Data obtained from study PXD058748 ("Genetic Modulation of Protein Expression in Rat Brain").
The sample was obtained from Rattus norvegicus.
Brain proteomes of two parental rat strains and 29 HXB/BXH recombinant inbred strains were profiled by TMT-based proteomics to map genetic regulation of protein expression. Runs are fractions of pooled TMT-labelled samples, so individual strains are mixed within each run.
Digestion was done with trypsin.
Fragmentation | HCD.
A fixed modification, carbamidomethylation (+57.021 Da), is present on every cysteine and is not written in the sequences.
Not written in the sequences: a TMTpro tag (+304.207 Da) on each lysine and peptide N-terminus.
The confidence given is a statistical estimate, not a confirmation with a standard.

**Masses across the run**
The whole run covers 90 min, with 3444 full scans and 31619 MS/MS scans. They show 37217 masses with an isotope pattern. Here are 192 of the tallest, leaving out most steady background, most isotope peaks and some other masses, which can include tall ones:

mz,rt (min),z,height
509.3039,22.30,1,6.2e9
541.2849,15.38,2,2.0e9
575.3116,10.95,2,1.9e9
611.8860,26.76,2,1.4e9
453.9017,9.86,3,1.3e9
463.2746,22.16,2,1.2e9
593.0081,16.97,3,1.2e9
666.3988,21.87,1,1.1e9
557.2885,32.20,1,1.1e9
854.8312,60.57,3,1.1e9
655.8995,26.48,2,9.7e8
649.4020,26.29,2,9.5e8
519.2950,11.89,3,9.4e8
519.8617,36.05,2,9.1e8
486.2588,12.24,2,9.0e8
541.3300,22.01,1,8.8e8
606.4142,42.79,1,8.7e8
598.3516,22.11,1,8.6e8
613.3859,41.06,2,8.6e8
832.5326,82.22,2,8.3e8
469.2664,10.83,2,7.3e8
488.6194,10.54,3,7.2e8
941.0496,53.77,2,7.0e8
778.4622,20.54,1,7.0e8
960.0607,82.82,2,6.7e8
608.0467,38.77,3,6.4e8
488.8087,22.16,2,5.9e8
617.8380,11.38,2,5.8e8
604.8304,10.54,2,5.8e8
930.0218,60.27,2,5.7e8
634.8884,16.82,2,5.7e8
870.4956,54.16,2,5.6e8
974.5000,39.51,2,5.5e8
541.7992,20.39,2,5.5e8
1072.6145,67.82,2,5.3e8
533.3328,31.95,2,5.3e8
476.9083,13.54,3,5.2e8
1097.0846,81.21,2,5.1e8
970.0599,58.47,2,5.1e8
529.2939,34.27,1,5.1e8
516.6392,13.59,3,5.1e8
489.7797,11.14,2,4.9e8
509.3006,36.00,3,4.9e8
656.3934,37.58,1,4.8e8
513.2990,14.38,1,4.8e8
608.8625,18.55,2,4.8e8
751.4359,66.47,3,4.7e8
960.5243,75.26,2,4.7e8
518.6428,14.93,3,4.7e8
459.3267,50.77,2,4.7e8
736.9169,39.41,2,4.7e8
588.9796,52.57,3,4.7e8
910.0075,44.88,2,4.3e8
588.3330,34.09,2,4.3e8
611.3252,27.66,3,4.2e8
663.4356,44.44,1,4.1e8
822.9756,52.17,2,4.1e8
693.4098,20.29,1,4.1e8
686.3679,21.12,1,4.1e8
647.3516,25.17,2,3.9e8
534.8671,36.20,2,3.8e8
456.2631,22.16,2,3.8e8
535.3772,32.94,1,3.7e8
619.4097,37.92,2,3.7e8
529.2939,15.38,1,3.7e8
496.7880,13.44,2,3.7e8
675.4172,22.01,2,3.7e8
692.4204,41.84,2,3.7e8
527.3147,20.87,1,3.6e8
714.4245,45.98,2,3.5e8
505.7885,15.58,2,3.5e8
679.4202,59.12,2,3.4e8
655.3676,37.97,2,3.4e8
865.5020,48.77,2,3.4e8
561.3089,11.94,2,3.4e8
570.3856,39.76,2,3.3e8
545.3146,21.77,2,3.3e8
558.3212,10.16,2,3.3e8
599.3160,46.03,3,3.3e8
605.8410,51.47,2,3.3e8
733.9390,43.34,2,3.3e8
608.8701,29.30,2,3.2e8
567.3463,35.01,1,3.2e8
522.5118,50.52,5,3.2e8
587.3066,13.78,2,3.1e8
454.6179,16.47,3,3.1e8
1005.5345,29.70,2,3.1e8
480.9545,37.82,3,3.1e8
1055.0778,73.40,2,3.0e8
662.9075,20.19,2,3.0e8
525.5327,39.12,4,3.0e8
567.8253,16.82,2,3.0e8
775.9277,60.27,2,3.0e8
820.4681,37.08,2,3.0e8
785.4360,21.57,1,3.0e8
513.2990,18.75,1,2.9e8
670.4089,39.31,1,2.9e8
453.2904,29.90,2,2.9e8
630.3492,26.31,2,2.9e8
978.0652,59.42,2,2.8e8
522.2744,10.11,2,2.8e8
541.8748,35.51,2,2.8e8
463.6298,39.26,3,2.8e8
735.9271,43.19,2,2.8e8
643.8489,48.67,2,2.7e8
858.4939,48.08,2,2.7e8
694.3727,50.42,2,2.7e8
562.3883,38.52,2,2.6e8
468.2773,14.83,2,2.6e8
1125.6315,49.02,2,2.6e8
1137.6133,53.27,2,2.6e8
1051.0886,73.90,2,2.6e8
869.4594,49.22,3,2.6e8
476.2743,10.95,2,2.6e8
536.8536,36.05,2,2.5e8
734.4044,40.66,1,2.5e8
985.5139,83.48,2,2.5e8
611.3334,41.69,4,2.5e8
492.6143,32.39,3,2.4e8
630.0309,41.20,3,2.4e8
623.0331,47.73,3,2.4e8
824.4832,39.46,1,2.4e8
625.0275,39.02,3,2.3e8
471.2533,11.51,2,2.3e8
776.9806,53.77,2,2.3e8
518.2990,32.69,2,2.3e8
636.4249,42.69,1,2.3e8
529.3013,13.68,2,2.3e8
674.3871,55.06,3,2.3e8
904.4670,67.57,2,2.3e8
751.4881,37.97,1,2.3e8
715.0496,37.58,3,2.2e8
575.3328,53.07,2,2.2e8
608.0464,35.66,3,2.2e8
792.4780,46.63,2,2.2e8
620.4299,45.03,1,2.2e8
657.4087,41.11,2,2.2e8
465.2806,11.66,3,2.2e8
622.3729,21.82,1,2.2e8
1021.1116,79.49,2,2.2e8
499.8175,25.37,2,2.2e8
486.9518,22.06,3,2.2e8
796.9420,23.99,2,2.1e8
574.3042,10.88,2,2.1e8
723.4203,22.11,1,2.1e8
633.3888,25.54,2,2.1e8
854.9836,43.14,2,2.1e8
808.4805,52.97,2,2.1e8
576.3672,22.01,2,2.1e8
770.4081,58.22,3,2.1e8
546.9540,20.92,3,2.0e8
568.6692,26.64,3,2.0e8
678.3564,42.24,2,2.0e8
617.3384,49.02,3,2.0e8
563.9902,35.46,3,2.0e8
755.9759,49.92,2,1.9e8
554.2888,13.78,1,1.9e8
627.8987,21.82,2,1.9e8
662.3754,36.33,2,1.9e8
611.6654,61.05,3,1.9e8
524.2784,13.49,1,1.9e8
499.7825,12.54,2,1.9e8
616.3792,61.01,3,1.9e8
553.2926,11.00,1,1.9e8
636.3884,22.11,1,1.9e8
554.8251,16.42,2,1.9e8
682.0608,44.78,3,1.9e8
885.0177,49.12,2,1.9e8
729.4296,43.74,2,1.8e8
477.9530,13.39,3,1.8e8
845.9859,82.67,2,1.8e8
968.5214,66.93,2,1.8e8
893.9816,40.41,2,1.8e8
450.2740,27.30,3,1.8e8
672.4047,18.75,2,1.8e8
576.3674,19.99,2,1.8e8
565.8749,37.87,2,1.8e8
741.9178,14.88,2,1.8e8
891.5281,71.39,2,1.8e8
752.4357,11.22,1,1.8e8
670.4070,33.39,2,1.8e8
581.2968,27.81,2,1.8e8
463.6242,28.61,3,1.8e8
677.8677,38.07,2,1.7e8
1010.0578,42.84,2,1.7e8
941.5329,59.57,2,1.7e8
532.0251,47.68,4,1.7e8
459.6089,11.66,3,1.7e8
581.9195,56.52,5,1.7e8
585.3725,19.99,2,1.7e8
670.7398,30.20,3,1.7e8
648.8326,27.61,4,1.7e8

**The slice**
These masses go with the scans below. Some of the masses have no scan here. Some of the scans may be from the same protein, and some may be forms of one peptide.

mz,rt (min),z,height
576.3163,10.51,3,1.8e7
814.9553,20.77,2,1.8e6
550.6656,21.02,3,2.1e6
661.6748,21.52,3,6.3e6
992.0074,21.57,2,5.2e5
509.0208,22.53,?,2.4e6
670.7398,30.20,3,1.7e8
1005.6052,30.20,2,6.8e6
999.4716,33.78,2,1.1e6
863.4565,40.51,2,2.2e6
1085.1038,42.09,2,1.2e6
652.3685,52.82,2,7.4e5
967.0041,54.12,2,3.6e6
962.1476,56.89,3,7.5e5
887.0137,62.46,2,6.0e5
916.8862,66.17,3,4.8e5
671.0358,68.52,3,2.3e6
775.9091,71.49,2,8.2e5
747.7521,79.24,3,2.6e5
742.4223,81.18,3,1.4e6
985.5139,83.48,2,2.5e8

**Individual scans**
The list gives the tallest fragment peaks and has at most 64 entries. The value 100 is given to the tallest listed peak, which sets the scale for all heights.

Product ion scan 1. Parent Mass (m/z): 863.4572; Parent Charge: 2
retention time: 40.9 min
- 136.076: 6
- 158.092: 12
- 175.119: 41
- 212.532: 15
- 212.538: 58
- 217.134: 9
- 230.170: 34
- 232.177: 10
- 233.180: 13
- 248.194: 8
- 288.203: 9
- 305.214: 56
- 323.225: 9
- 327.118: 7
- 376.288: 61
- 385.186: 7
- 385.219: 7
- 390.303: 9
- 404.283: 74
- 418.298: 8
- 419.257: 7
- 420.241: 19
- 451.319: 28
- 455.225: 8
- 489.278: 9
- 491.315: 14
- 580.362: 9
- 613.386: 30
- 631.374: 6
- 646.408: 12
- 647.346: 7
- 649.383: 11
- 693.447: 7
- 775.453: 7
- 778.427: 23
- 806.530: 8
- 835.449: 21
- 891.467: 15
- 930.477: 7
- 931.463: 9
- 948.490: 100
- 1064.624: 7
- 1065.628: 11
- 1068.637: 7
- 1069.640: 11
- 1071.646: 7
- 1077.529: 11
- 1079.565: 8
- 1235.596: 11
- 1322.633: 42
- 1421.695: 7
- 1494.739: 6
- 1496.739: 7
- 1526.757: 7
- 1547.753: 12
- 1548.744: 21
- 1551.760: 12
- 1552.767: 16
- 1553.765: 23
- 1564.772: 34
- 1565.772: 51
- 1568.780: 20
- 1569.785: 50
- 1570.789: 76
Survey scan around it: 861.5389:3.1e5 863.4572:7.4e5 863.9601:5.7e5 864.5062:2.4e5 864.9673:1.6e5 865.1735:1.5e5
Interpretation: VSGTEGPFGTSNIR
Confidence: confident
Also possible: none
Annotation: 175.119 -> y1; 288.203 -> y2; 489.278 -> y4; 647.346 -> y6; 891.467 -> y8; 948.490 -> y9; 1077.529 -> y10; 1235.596 -> y12; 1322.633 -> y13; 404.283 -> b1; 491.315 -> b2; 649.383 -> b4; 778.427 -> b5; 835.449 -> b6; 1079.565 -> b8; 158.092 -> y1-NH3; 385.219 -> y3-NH3; 930.477 -> y9-H2O; 931.463 -> y9-NH3; 631.374 -> b4-H2O; 1421.695 -> b12-NH3; 376.288 -> a1; 305.214 -> whole tag

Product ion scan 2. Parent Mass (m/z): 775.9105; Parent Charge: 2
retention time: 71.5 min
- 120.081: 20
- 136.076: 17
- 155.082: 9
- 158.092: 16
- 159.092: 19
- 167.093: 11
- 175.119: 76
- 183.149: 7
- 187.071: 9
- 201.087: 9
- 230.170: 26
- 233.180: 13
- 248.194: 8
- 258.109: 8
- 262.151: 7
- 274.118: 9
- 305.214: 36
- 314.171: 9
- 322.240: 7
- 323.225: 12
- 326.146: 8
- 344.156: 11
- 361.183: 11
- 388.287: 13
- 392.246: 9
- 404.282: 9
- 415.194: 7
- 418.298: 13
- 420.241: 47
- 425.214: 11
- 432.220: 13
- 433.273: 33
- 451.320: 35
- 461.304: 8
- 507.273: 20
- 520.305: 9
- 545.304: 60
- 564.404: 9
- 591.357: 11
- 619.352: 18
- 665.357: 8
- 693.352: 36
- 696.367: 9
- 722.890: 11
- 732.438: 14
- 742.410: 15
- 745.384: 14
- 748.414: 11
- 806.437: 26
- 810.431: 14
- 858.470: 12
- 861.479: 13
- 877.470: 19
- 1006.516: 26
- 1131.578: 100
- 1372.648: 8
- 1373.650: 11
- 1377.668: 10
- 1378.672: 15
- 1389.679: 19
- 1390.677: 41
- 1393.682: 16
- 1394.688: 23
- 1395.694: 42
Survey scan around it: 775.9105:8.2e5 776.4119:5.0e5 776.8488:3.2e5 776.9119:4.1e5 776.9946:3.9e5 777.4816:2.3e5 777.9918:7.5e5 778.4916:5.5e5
Interpretation: DSWLAELAGER
Confidence: confident
Also possible: none
Annotation: 175.119 -> y1; 361.183 -> y3; 432.220 -> y4; 545.304 -> y5; 745.384 -> y7; 858.470 -> y8; 1131.578 -> y10; 420.241 -> b1; 507.273 -> b2; 693.352 -> b3; 806.437 -> b4; 877.470 -> b5; 1006.516 -> b6; 158.092 -> y1-NH3; 344.156 -> y3-NH3; 415.194 -> y4-NH3; 392.246 -> a1; 665.357 -> a3; 187.071 -> GE internal; 201.087 -> AE internal; 258.109 -> AGE internal; 274.118 -> SW internal; 314.171 -> LAE internal; 159.092 -> W immonium; 305.214 -> whole tag

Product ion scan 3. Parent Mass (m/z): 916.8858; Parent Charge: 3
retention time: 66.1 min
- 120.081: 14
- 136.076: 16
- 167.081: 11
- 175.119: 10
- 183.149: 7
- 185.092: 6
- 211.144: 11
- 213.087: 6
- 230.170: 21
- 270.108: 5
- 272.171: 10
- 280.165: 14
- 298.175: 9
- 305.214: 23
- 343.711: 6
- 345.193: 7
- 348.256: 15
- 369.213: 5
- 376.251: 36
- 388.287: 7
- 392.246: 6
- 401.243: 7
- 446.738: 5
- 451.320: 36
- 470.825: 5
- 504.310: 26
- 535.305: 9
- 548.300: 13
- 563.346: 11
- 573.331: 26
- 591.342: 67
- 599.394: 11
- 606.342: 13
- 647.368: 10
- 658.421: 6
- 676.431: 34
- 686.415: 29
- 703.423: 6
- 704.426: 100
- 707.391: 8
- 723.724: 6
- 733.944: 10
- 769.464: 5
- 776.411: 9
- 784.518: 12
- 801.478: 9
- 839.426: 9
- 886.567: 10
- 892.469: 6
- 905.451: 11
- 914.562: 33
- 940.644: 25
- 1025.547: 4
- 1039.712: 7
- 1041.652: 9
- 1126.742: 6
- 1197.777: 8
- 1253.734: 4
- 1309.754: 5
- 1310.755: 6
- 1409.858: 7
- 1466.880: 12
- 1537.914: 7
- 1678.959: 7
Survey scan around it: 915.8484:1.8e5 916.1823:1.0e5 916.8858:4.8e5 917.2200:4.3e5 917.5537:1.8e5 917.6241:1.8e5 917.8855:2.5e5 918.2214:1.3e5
Interpretation: AQSLPLPSLAGPDASVGKK
Confidence: confident
Also possible: none
Annotation: 451.320 -> y1; 940.644 -> y3; 470.825 -> y3 2+; 1039.712 -> y4; 1126.742 -> y5; 1197.777 -> y6; 599.394 -> y6 2+; 1409.858 -> y8; 1466.880 -> y9; 733.944 -> y9 2+; 1537.914 -> y10; 769.464 -> y10 2+; 376.251 -> b1; 504.310 -> b2; 591.342 -> b3; 704.426 -> b4; 801.478 -> b5; 914.562 -> b6; 573.331 -> b3-H2O; 686.415 -> b4-H2O; 348.256 -> a1; 563.346 -> a3; 676.431 -> a4; 886.567 -> a6; 167.081 -> PS-H2O internal; 183.149 -> LP-CO internal; 185.092 -> PS internal; 211.144 -> LP internal; 213.087 -> PD internal; 270.108 -> GPD internal; 280.165 -> SLP-H2O internal; 298.175 -> SLP internal; 369.213 -> PSLA internal; 305.214 -> whole tag

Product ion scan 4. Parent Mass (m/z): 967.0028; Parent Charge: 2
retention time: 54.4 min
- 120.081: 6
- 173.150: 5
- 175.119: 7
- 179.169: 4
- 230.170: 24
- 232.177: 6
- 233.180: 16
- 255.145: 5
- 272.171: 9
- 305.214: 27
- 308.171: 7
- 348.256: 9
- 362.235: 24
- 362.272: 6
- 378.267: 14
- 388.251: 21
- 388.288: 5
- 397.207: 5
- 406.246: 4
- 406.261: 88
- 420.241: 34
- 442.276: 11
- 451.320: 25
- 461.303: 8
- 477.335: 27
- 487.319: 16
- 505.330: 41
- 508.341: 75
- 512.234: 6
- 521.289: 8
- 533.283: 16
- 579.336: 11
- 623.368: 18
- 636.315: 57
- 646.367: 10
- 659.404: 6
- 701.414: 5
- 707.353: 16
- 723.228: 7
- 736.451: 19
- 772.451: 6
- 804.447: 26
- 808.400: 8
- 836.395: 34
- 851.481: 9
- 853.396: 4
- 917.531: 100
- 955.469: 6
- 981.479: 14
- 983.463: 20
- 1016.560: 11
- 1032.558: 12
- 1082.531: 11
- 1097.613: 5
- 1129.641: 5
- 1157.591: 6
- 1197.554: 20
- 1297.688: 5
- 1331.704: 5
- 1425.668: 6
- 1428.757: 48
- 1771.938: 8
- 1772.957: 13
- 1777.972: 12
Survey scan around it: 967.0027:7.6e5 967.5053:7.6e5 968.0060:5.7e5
Interpretation: DTDAEFVDIDGK
Confidence: confident
Also possible: none
Annotation: 451.320 -> y1; 508.341 -> y2; 623.368 -> y3; 736.451 -> y4; 851.481 -> y5; 1097.613 -> y7; 1297.688 -> y9; 420.241 -> b1; 521.289 -> b2; 636.315 -> b3; 707.353 -> b4; 836.395 -> b5; 983.463 -> b6; 1082.531 -> b7; 1197.554 -> b8; 1425.668 -> b10; 808.400 -> a5; 955.469 -> a6; 120.081 -> F immonium; 305.214 -> whole tag

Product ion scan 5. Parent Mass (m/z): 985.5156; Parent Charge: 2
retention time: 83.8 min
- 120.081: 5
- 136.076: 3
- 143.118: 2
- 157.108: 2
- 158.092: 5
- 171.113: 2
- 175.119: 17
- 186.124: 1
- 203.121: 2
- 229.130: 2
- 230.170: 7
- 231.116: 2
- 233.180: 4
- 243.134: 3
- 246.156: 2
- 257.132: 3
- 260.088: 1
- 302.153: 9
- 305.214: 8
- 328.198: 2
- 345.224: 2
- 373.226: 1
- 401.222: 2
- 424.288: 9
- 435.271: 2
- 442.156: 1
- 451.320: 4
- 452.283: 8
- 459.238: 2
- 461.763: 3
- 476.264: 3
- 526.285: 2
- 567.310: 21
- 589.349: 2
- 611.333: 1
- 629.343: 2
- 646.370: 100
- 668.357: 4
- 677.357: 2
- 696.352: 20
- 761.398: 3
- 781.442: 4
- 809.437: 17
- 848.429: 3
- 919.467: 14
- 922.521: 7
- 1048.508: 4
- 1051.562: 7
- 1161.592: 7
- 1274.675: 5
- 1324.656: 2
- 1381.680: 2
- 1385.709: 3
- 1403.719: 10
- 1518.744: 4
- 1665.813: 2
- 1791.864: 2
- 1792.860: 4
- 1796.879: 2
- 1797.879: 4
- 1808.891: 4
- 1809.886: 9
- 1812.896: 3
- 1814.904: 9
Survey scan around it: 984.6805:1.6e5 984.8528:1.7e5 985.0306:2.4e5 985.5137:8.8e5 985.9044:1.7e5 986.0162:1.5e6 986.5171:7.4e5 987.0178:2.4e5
Interpretation: FDEILEASDGIMVAR
Confidence: confident
Also possible: none
Annotation: 175.119 -> y1; 246.156 -> y2; 345.224 -> y3; 476.264 -> y4; 589.349 -> y5; 646.370 -> y6; 761.398 -> y7; 848.429 -> y8; 919.467 -> y9; 1048.508 -> y10; 1161.592 -> y11; 1274.675 -> y12; 1403.719 -> y13; 1518.744 -> y14; 452.283 -> b1; 567.310 -> b2; 696.352 -> b3; 809.437 -> b4; 922.521 -> b5; 1051.562 -> b6; 1324.656 -> b9; 1381.680 -> b10; 157.108 -> y1-H2O; 158.092 -> y1-NH3; 229.130 -> y2-NH3; 328.198 -> y3-NH3; 459.238 -> y4-NH3; 629.343 -> y6-NH3; 1385.709 -> y13-H2O; 424.288 -> a1; 668.357 -> a3; 781.442 -> a4; 143.118 -> GI-CO internal; 171.113 -> GI internal; 203.121 -> MV-CO internal; 231.116 -> MV internal; 243.134 -> EI internal; 260.088 -> SDG internal; 302.153 -> GIM internal; 401.222 -> GIMV internal; 120.081 -> F immonium; 305.214 -> whole tag

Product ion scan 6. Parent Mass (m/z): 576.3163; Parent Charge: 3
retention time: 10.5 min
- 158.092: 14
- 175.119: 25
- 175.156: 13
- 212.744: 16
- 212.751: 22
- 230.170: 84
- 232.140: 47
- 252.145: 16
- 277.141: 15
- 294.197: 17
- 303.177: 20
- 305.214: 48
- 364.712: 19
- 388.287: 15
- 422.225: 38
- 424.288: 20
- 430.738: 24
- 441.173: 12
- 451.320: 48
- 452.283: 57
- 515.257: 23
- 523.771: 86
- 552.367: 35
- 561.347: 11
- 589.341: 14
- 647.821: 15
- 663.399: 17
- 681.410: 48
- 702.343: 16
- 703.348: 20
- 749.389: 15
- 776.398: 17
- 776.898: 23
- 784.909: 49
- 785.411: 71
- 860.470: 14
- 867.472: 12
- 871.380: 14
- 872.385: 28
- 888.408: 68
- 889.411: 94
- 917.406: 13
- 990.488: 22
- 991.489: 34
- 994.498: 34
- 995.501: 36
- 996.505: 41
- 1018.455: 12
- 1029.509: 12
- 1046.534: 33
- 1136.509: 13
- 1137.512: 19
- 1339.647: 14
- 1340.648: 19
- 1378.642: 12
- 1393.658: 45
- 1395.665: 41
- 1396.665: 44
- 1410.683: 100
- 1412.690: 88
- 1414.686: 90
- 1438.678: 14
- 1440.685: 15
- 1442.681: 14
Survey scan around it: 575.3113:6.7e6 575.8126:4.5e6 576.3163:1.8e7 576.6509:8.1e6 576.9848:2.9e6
Interpretation: FHRDADETK
Confidence: confident
Also possible: none
Annotation: 451.320 -> y1; 552.367 -> y2; 681.410 -> y3; 867.472 -> y5; 452.283 -> b1; 589.341 -> b2; 860.470 -> b4; 430.738 -> b4 2+; 1046.534 -> b6; 523.771 -> b6 2+; 663.399 -> y3-H2O; 364.712 -> b3-NH3 2+; 422.225 -> b4-NH3 2+; 1029.509 -> b6-NH3; 515.257 -> b6-NH3 2+; 424.288 -> a1; 561.347 -> a2; 305.214 -> whole tag

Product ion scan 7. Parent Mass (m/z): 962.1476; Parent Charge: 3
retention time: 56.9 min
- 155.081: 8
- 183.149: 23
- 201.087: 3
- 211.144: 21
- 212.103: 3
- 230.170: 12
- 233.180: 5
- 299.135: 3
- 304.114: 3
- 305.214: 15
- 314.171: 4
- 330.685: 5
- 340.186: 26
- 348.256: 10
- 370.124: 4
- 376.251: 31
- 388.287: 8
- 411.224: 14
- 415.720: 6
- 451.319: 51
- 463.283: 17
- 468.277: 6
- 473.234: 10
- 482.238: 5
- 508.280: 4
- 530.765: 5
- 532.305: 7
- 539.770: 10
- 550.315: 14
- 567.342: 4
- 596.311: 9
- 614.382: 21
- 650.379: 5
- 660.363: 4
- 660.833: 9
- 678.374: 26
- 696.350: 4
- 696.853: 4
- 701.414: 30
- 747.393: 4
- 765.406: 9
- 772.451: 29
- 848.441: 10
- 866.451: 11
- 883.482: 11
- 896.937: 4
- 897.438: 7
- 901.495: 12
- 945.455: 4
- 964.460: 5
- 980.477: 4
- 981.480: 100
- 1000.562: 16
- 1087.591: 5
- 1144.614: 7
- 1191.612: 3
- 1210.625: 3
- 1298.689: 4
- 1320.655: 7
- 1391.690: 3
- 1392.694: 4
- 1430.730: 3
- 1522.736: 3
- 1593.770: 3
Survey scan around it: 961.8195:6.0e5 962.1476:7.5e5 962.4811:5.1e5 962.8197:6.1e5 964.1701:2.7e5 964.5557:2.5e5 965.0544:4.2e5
Interpretation: ASSQSTDPLEAMAM(ox)GSVEASYK
Confidence: probable
Also possible: none
Annotation: 451.319 -> y1; 614.382 -> y2; 701.414 -> y3; 772.451 -> y4; 901.495 -> y5; 1000.562 -> y6; 1087.591 -> y7; 1144.614 -> y8; 376.251 -> b1; 463.283 -> b2; 550.315 -> b3; 678.374 -> b4; 765.406 -> b5; 866.451 -> b6; 981.480 -> b7; 1191.612 -> b9; 1320.655 -> b10; 1391.690 -> b11; 1522.736 -> b12; 1593.770 -> b13; 883.482 -> y5-H2O; 1298.689 -> y10-CH4SO; 532.305 -> b3-H2O; 660.363 -> b4-H2O; 747.393 -> b5-H2O; 848.441 -> b6-H2O; 964.460 -> b7-NH3; 348.256 -> a1; 650.379 -> a4; 183.149 -> PL-CO internal; 201.087 -> EA internal; 211.144 -> PL internal; 304.114 -> STD internal; 314.171 -> LEA internal; 340.186 -> PLE internal; 411.224 -> PLEA internal; 305.214 -> whole tag; 1392.694 -> b11 M+1

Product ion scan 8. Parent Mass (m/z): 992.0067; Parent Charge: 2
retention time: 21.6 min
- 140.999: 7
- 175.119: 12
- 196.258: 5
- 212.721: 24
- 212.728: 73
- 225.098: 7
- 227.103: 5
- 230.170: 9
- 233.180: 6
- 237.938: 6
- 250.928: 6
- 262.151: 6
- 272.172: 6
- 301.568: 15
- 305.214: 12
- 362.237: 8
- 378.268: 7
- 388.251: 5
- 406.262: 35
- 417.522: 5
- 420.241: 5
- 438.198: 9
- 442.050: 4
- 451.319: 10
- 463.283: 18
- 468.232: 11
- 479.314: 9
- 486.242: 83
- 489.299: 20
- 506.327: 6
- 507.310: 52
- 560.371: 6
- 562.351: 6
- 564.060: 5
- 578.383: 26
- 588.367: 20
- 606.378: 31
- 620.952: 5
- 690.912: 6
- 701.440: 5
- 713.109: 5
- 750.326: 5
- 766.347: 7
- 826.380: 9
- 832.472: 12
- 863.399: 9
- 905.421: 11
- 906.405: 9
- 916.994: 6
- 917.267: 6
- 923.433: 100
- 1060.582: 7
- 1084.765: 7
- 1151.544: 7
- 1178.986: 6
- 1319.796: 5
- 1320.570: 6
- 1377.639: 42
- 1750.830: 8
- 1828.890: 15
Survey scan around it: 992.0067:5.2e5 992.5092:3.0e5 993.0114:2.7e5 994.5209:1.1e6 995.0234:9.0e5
Interpretation: TTVPEVEPPQDSHSR
Confidence: confident
Also possible: none
Annotation: 175.119 -> y1; 262.151 -> y2; 486.242 -> y4; 826.380 -> y7; 923.433 -> y8; 1151.544 -> y10; 1377.639 -> y12; 406.262 -> b1; 507.310 -> b2; 606.378 -> b3; 832.472 -> b5; 1060.582 -> b7; 468.232 -> y4-H2O; 905.421 -> y8-H2O; 906.405 -> y8-NH3; 489.299 -> b2-H2O; 588.367 -> b3-H2O; 378.268 -> a1; 479.314 -> a2; 578.383 -> a3; 225.098 -> SH internal; 227.103 -> PE internal; 438.198 -> PPQD internal; 305.214 -> whole tag

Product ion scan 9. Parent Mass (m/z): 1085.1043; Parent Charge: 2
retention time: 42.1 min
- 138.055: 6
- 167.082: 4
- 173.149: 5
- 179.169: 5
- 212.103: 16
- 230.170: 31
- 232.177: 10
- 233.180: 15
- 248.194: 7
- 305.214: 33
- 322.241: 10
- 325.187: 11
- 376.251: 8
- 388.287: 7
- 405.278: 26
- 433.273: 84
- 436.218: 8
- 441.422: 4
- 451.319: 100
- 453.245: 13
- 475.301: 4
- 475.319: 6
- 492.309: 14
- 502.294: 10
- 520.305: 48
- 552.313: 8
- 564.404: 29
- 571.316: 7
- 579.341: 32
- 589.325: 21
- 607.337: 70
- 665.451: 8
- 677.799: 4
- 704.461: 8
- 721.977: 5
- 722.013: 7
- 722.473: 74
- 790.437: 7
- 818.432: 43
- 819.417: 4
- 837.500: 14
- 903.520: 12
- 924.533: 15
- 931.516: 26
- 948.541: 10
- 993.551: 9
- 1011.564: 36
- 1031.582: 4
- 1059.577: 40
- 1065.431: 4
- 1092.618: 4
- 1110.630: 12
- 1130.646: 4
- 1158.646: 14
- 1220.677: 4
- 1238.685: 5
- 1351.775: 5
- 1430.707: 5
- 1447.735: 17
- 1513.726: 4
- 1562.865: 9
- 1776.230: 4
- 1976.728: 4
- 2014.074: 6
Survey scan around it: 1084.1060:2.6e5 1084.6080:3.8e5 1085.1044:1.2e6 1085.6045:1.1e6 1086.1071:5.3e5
Interpretation: QSSPNLQVSSDGTLK
Confidence: confident
Also possible: none
Annotation: 451.319 -> y1; 564.404 -> y2; 665.451 -> y3; 722.473 -> y4; 837.500 -> y5; 924.533 -> y6; 1011.564 -> y7; 1110.630 -> y8; 1238.685 -> y9; 1351.775 -> y10; 1562.865 -> y12; 433.273 -> b1; 520.305 -> b2; 607.337 -> b3; 818.432 -> b5; 931.516 -> b6; 1059.577 -> b7; 1158.646 -> b8; 1447.735 -> b11; 704.461 -> y4-H2O; 993.551 -> y7-H2O; 1092.618 -> y8-H2O; 1220.677 -> y9-H2O; 502.294 -> b2-H2O; 589.325 -> b3-H2O; 1430.707 -> b11-NH3; 405.278 -> a1; 492.309 -> a2; 579.341 -> a3; 790.437 -> a5; 903.520 -> a6; 1031.582 -> a7; 1130.646 -> a8; 212.103 -> PN internal; 325.187 -> PNL internal; 453.245 -> PNLQ internal; 552.313 -> PNLQV internal; 305.214 -> whole tag

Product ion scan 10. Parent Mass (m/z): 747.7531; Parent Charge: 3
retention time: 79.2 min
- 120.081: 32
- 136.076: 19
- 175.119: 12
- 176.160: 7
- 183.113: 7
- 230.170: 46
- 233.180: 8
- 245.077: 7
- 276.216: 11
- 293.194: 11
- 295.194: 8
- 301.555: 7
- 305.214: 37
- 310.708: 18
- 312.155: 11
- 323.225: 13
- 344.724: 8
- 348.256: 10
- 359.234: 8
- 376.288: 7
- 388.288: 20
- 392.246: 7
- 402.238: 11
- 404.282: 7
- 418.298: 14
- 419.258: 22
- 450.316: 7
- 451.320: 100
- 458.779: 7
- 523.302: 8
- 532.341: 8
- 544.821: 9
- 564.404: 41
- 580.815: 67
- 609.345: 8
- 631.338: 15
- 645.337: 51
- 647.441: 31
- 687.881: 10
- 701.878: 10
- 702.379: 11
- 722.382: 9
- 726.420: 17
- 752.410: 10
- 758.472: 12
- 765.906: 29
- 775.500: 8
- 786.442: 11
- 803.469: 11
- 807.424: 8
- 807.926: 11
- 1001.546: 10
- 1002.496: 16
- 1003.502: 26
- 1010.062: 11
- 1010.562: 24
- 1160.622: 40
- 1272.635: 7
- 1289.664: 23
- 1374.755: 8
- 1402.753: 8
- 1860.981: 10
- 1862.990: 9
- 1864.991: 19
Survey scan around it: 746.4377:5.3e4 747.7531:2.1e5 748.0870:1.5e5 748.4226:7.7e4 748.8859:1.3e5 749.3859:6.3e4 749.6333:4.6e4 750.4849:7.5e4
Interpretation: NIRDLEDEIQM(ox)LK
Confidence: confident
Also possible: none
Annotation: 451.320 -> y1; 564.404 -> y2; 419.258 -> b1; 532.341 -> b2; 344.724 -> b3 2+; 803.469 -> b4; 402.238 -> b4 2+; 458.779 -> b5 2+; 523.302 -> b6 2+; 1160.622 -> b7; 580.815 -> b7 2+; 1289.664 -> b8; 645.337 -> b8 2+; 1402.753 -> b9; 701.878 -> b9 2+; 765.906 -> b10 2+; 647.441 -> y3-CH4SO; 775.500 -> y4-CH4SO; 786.442 -> b4-NH3; 1272.635 -> b8-NH3; 1374.755 -> a9; 726.420 -> prec-CH4SO 3+; 245.077 -> ED internal; 305.214 -> whole tag; 702.379 -> b9 2+ M+1

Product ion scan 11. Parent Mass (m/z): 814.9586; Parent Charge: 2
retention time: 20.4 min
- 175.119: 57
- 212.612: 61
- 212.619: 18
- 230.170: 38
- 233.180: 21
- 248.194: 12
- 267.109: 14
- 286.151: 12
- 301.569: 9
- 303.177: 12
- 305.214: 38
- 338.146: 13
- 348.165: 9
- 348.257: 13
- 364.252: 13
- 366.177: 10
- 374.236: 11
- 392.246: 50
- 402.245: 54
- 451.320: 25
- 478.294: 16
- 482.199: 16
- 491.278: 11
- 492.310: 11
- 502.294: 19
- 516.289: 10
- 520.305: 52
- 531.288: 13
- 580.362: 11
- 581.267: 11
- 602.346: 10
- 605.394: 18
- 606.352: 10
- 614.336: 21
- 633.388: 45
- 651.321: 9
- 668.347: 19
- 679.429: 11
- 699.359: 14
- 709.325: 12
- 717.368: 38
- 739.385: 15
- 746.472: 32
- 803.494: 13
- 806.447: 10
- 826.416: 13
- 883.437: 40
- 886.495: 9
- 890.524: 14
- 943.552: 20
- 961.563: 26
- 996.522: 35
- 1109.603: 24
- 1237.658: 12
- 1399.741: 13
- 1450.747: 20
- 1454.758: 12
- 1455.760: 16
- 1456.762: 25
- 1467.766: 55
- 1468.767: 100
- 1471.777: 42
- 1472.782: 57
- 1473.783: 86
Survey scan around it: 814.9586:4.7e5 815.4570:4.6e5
Interpretation: SQLLGSAHEVQR
Confidence: confident
Also possible: none
Annotation: 175.119 -> y1; 303.177 -> y2; 402.245 -> y3; 531.288 -> y4; 668.347 -> y5; 739.385 -> y6; 826.416 -> y7; 883.437 -> y8; 996.522 -> y9; 1109.603 -> y10; 1237.658 -> y11; 392.246 -> b1; 520.305 -> b2; 633.388 -> b3; 746.472 -> b4; 803.494 -> b5; 890.524 -> b6; 961.563 -> b7; 614.336 -> b9 2+; 286.151 -> y2-NH3; 651.321 -> y5-NH3; 502.294 -> b2-H2O; 943.552 -> b7-H2O; 364.252 -> a1; 492.310 -> a2; 605.394 -> a3; 806.447 -> prec-NH3 2+; 267.109 -> HE internal; 338.146 -> AHE internal; 348.165 -> HEV-H2O internal; 366.177 -> HEV internal; 305.214 -> whole tag

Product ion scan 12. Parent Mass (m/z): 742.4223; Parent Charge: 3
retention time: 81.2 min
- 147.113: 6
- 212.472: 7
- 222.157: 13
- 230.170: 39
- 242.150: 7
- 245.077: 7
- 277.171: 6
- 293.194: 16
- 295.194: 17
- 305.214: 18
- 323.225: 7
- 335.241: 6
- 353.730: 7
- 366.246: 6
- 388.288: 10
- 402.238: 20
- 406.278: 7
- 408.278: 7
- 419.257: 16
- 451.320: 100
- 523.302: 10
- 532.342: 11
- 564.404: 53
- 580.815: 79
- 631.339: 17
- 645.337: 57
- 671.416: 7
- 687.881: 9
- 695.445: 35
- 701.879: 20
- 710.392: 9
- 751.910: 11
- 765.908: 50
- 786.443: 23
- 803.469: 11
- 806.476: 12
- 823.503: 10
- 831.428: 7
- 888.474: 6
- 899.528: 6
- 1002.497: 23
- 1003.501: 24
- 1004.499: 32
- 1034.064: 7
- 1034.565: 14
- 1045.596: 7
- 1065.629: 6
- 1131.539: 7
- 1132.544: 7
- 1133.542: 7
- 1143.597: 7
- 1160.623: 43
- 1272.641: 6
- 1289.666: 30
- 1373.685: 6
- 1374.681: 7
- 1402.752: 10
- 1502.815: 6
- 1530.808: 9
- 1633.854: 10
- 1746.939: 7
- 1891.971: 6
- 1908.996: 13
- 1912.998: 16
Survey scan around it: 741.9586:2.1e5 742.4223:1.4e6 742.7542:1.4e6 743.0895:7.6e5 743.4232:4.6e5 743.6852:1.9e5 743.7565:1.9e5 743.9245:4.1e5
Against scan 10, this peptide measures about 15.99 Da lighter. Recurring here: that scan's b7 2+, b8, b8 2+, b9, b9 2+, b10 2+, y1 and y2.
Interpretation: NIRDLEDEIQMLK
Confidence: confident
Also possible: none
Annotation: 451.320 -> y1; 564.404 -> y2; 695.445 -> y3; 823.503 -> y4; 1065.629 -> y6; 419.257 -> b1; 532.342 -> b2; 803.469 -> b4; 402.238 -> b4 2+; 1045.596 -> b6; 523.302 -> b6 2+; 1160.623 -> b7; 580.815 -> b7 2+; 1289.666 -> b8; 645.337 -> b8 2+; 1402.752 -> b9; 701.879 -> b9 2+; 1530.808 -> b10; 765.908 -> b10 2+; 831.428 -> b11 2+; 806.476 -> y4-NH3; 671.416 -> b3-NH3; 786.443 -> b4-NH3; 899.528 -> b5-NH3; 1143.597 -> b7-NH3; 1272.641 -> b8-NH3; 1502.815 -> a10; 242.150 -> IQ internal; 245.077 -> ED internal; 305.214 -> whole tag

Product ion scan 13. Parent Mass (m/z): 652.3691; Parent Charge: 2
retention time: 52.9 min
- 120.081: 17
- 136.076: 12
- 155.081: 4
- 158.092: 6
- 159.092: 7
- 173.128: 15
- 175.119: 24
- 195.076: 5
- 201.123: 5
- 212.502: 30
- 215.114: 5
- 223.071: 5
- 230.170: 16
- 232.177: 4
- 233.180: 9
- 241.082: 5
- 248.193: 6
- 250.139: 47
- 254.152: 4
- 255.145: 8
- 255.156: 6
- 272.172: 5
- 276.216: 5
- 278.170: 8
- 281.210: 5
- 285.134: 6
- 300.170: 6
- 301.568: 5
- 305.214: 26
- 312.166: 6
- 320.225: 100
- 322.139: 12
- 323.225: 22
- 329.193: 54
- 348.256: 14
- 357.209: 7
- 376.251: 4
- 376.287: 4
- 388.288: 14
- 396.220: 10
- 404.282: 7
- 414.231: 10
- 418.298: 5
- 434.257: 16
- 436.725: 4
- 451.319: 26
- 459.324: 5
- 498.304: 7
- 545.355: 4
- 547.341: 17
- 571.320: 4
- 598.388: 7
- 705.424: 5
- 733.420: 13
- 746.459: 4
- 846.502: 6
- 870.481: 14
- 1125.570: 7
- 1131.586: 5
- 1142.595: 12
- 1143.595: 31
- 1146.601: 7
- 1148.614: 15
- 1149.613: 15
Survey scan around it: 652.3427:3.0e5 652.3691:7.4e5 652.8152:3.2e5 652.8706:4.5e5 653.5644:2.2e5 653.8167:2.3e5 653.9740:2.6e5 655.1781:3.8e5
Interpretation: ELWLEGPR
Confidence: confident
Also possible: none
Annotation: 175.119 -> y1; 272.172 -> y2; 329.193 -> y3; 571.320 -> y5; 870.481 -> y7; 434.257 -> b1; 547.341 -> b2; 733.420 -> b3; 846.502 -> b4; 158.092 -> y1-NH3; 255.145 -> y2-NH3; 312.166 -> y3-NH3; 705.424 -> a3; 159.092 -> W immonium; 305.214 -> whole tag

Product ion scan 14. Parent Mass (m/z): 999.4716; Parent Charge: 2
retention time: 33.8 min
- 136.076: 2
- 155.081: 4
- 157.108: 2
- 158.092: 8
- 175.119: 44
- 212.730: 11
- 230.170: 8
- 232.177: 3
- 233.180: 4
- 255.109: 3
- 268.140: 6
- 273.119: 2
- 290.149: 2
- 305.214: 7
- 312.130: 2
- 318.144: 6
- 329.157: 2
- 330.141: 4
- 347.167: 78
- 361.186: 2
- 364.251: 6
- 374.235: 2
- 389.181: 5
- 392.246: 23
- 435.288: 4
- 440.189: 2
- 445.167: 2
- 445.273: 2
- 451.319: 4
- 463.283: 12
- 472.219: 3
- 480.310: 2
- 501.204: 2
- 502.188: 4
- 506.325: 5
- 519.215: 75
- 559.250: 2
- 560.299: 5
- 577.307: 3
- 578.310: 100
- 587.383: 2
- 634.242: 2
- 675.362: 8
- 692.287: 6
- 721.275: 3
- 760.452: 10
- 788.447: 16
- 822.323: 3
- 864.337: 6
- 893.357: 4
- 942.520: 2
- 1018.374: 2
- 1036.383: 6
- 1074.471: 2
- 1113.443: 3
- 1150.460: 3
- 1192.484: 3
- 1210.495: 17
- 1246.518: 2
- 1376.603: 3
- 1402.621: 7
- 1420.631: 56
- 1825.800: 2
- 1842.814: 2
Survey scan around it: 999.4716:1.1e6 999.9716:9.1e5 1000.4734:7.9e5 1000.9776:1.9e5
Interpretation: SADPLPGYATSDGDGDR
Confidence: confident
Also possible: none
Annotation: 175.119 -> y1; 290.149 -> y2; 347.167 -> y3; 519.215 -> y5; 634.242 -> y6; 721.275 -> y7; 822.323 -> y8; 893.357 -> y9; 1113.443 -> y11; 1210.495 -> y12; 1420.631 -> y14; 392.246 -> b1; 463.283 -> b2; 578.310 -> b3; 675.362 -> b4; 788.447 -> b5; 942.520 -> b7; 157.108 -> y1-H2O; 158.092 -> y1-NH3; 273.119 -> y2-NH3; 329.157 -> y3-H2O; 330.141 -> y3-NH3; 445.167 -> y4-NH3; 501.204 -> y5-H2O; 502.188 -> y5-NH3; 1192.484 -> y12-H2O; 1402.621 -> y14-H2O; 445.273 -> b2-H2O; 560.299 -> b3-H2O; 364.251 -> a1; 435.288 -> a2; 760.452 -> a5; 155.081 -> PG internal; 318.144 -> PGY internal; 389.181 -> PGYA internal; 136.076 -> Y immonium; 305.214 -> whole tag

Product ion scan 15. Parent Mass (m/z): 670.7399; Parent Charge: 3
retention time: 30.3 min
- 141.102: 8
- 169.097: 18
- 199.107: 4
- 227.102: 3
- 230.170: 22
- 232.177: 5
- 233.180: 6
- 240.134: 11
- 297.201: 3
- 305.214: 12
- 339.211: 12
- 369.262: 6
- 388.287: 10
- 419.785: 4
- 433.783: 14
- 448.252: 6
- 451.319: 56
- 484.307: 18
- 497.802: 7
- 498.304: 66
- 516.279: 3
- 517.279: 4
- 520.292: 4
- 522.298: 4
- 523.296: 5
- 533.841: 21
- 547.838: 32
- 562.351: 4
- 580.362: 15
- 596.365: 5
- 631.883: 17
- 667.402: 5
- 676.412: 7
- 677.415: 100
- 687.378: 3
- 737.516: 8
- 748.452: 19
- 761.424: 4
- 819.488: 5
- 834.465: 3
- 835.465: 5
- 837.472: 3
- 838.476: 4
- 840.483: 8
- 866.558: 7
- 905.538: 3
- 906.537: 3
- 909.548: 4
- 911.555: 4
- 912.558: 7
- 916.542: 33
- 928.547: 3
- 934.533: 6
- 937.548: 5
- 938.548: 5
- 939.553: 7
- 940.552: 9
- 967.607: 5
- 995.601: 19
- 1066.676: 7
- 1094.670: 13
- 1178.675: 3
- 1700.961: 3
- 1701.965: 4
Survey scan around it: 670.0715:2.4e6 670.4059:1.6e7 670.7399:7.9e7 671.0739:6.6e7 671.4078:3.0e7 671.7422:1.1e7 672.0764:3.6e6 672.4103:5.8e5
Interpretation: KEEVPAAPEK
Confidence: confident
Also possible: none
Annotation: 451.319 -> y1; 580.362 -> y2; 677.415 -> y3; 339.211 -> y3 2+; 748.452 -> y4; 819.488 -> y5; 916.542 -> y6; 737.516 -> b1; 369.262 -> b1 2+; 866.558 -> b2; 433.783 -> b2 2+; 995.601 -> b3; 498.304 -> b3 2+; 1094.670 -> b4; 547.838 -> b4 2+; 596.365 -> b5 2+; 631.883 -> b6 2+; 667.402 -> b7 2+; 562.351 -> y2-H2O; 967.607 -> a3; 1066.676 -> a4; 141.102 -> PA-CO internal; 169.097 -> PA internal; 199.107 -> PE-CO internal; 227.102 -> PE internal; 240.134 -> PAA internal; 305.214 -> whole tag

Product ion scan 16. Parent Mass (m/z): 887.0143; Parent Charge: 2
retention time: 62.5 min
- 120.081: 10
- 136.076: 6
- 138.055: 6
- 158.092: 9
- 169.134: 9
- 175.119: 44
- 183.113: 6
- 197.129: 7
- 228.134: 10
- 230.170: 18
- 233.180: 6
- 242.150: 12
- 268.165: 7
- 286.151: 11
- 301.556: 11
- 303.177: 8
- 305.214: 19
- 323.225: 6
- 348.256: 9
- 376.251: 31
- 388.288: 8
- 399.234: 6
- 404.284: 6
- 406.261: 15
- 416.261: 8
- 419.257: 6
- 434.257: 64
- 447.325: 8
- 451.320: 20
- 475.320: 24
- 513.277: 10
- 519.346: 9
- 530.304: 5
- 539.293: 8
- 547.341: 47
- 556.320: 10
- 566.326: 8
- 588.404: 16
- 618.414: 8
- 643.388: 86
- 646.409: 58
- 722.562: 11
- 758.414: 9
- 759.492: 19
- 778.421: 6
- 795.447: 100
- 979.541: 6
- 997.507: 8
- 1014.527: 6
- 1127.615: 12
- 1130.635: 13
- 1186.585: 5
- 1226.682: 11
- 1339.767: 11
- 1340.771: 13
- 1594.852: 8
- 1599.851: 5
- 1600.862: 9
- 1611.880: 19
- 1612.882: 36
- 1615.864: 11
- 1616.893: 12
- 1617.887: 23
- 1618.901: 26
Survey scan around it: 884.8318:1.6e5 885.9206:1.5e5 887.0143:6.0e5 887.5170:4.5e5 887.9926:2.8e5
Interpretation: ELVLQGADINLQR
Confidence: confident
Also possible: none
Annotation: 175.119 -> y1; 303.177 -> y2; 416.261 -> y3; 530.304 -> y4; 643.388 -> y5; 758.414 -> y6; 1014.527 -> y9; 1127.615 -> y10; 1226.682 -> y11; 1339.767 -> y12; 434.257 -> b1; 547.341 -> b2; 646.409 -> b3; 759.492 -> b4; 1130.635 -> b8; 158.092 -> y1-NH3; 286.151 -> y2-NH3; 399.234 -> y3-NH3; 513.277 -> y4-NH3; 997.507 -> y9-NH3; 406.261 -> a1; 519.346 -> a2; 618.414 -> a3; 228.134 -> IN internal; 242.150 -> LQ internal; 305.214 -> whole tag; 1340.771 -> y12 M+1

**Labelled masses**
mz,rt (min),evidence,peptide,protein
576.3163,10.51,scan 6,FHRDADETK,Sptan1
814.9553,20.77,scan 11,SQLLGSAHEVQR,Sptan1
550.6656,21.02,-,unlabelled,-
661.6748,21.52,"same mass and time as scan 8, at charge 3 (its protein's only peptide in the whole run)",TTVPEVEPPQDSHSR,Prph (rests on one peptide)
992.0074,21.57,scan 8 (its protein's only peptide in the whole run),TTVPEVEPPQDSHSR,Prph (rests on one peptide)
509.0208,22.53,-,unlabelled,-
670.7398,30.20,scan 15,KEEVPAAPEK,Nefh
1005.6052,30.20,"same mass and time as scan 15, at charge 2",KEEVPAAPEK,Nefh
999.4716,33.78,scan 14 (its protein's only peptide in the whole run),SADPLPGYATSDGDGDR,Begain (rests on one peptide)
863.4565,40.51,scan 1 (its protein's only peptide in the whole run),VSGTEGPFGTSNIR,Nisch (rests on one peptide)
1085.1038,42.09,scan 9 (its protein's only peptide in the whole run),QSSPNLQVSSDGTLK,Pcdhgc5 (rests on one peptide)
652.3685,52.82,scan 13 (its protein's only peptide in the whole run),ELWLEGPR,Trpc3 (rests on one peptide)
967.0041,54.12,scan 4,DTDAEFVDIDGK,Lgi2
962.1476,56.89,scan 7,ASSQSTDPLEAMAM(ox)GSVEASYK,Pkm
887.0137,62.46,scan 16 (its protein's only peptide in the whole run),ELVLQGADINLQR,Ankrd29 (rests on one peptide)
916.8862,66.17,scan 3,AQSLPLPSLAGPDASVGKK,Spectrin beta chain (A6HCB4)
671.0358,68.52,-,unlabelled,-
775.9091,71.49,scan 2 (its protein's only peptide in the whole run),DSWLAELAGER,Uncharacterized protein RGD1311757_predicted (A6IJ38) (rests on one peptide)
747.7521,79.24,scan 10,NIRDLEDEIQM(ox)LK,Erc2
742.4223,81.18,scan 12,NIRDLEDEIQMLK,Erc2
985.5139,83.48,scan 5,FDEILEASDGIMVAR,Pkm

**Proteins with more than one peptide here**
- Scans 5 and 7: 2 peptides of Pyruvate kinase PKM (Pkm, P11980). These scans cover residues 280-294 and 401-422 of its 531 residues.
- Scans 6 and 11: 2 peptides of Spectrin alpha chain, non-erythrocytic 1 (Sptan1, P16086). These scans cover residues 1226-1246 of its 2472 residues.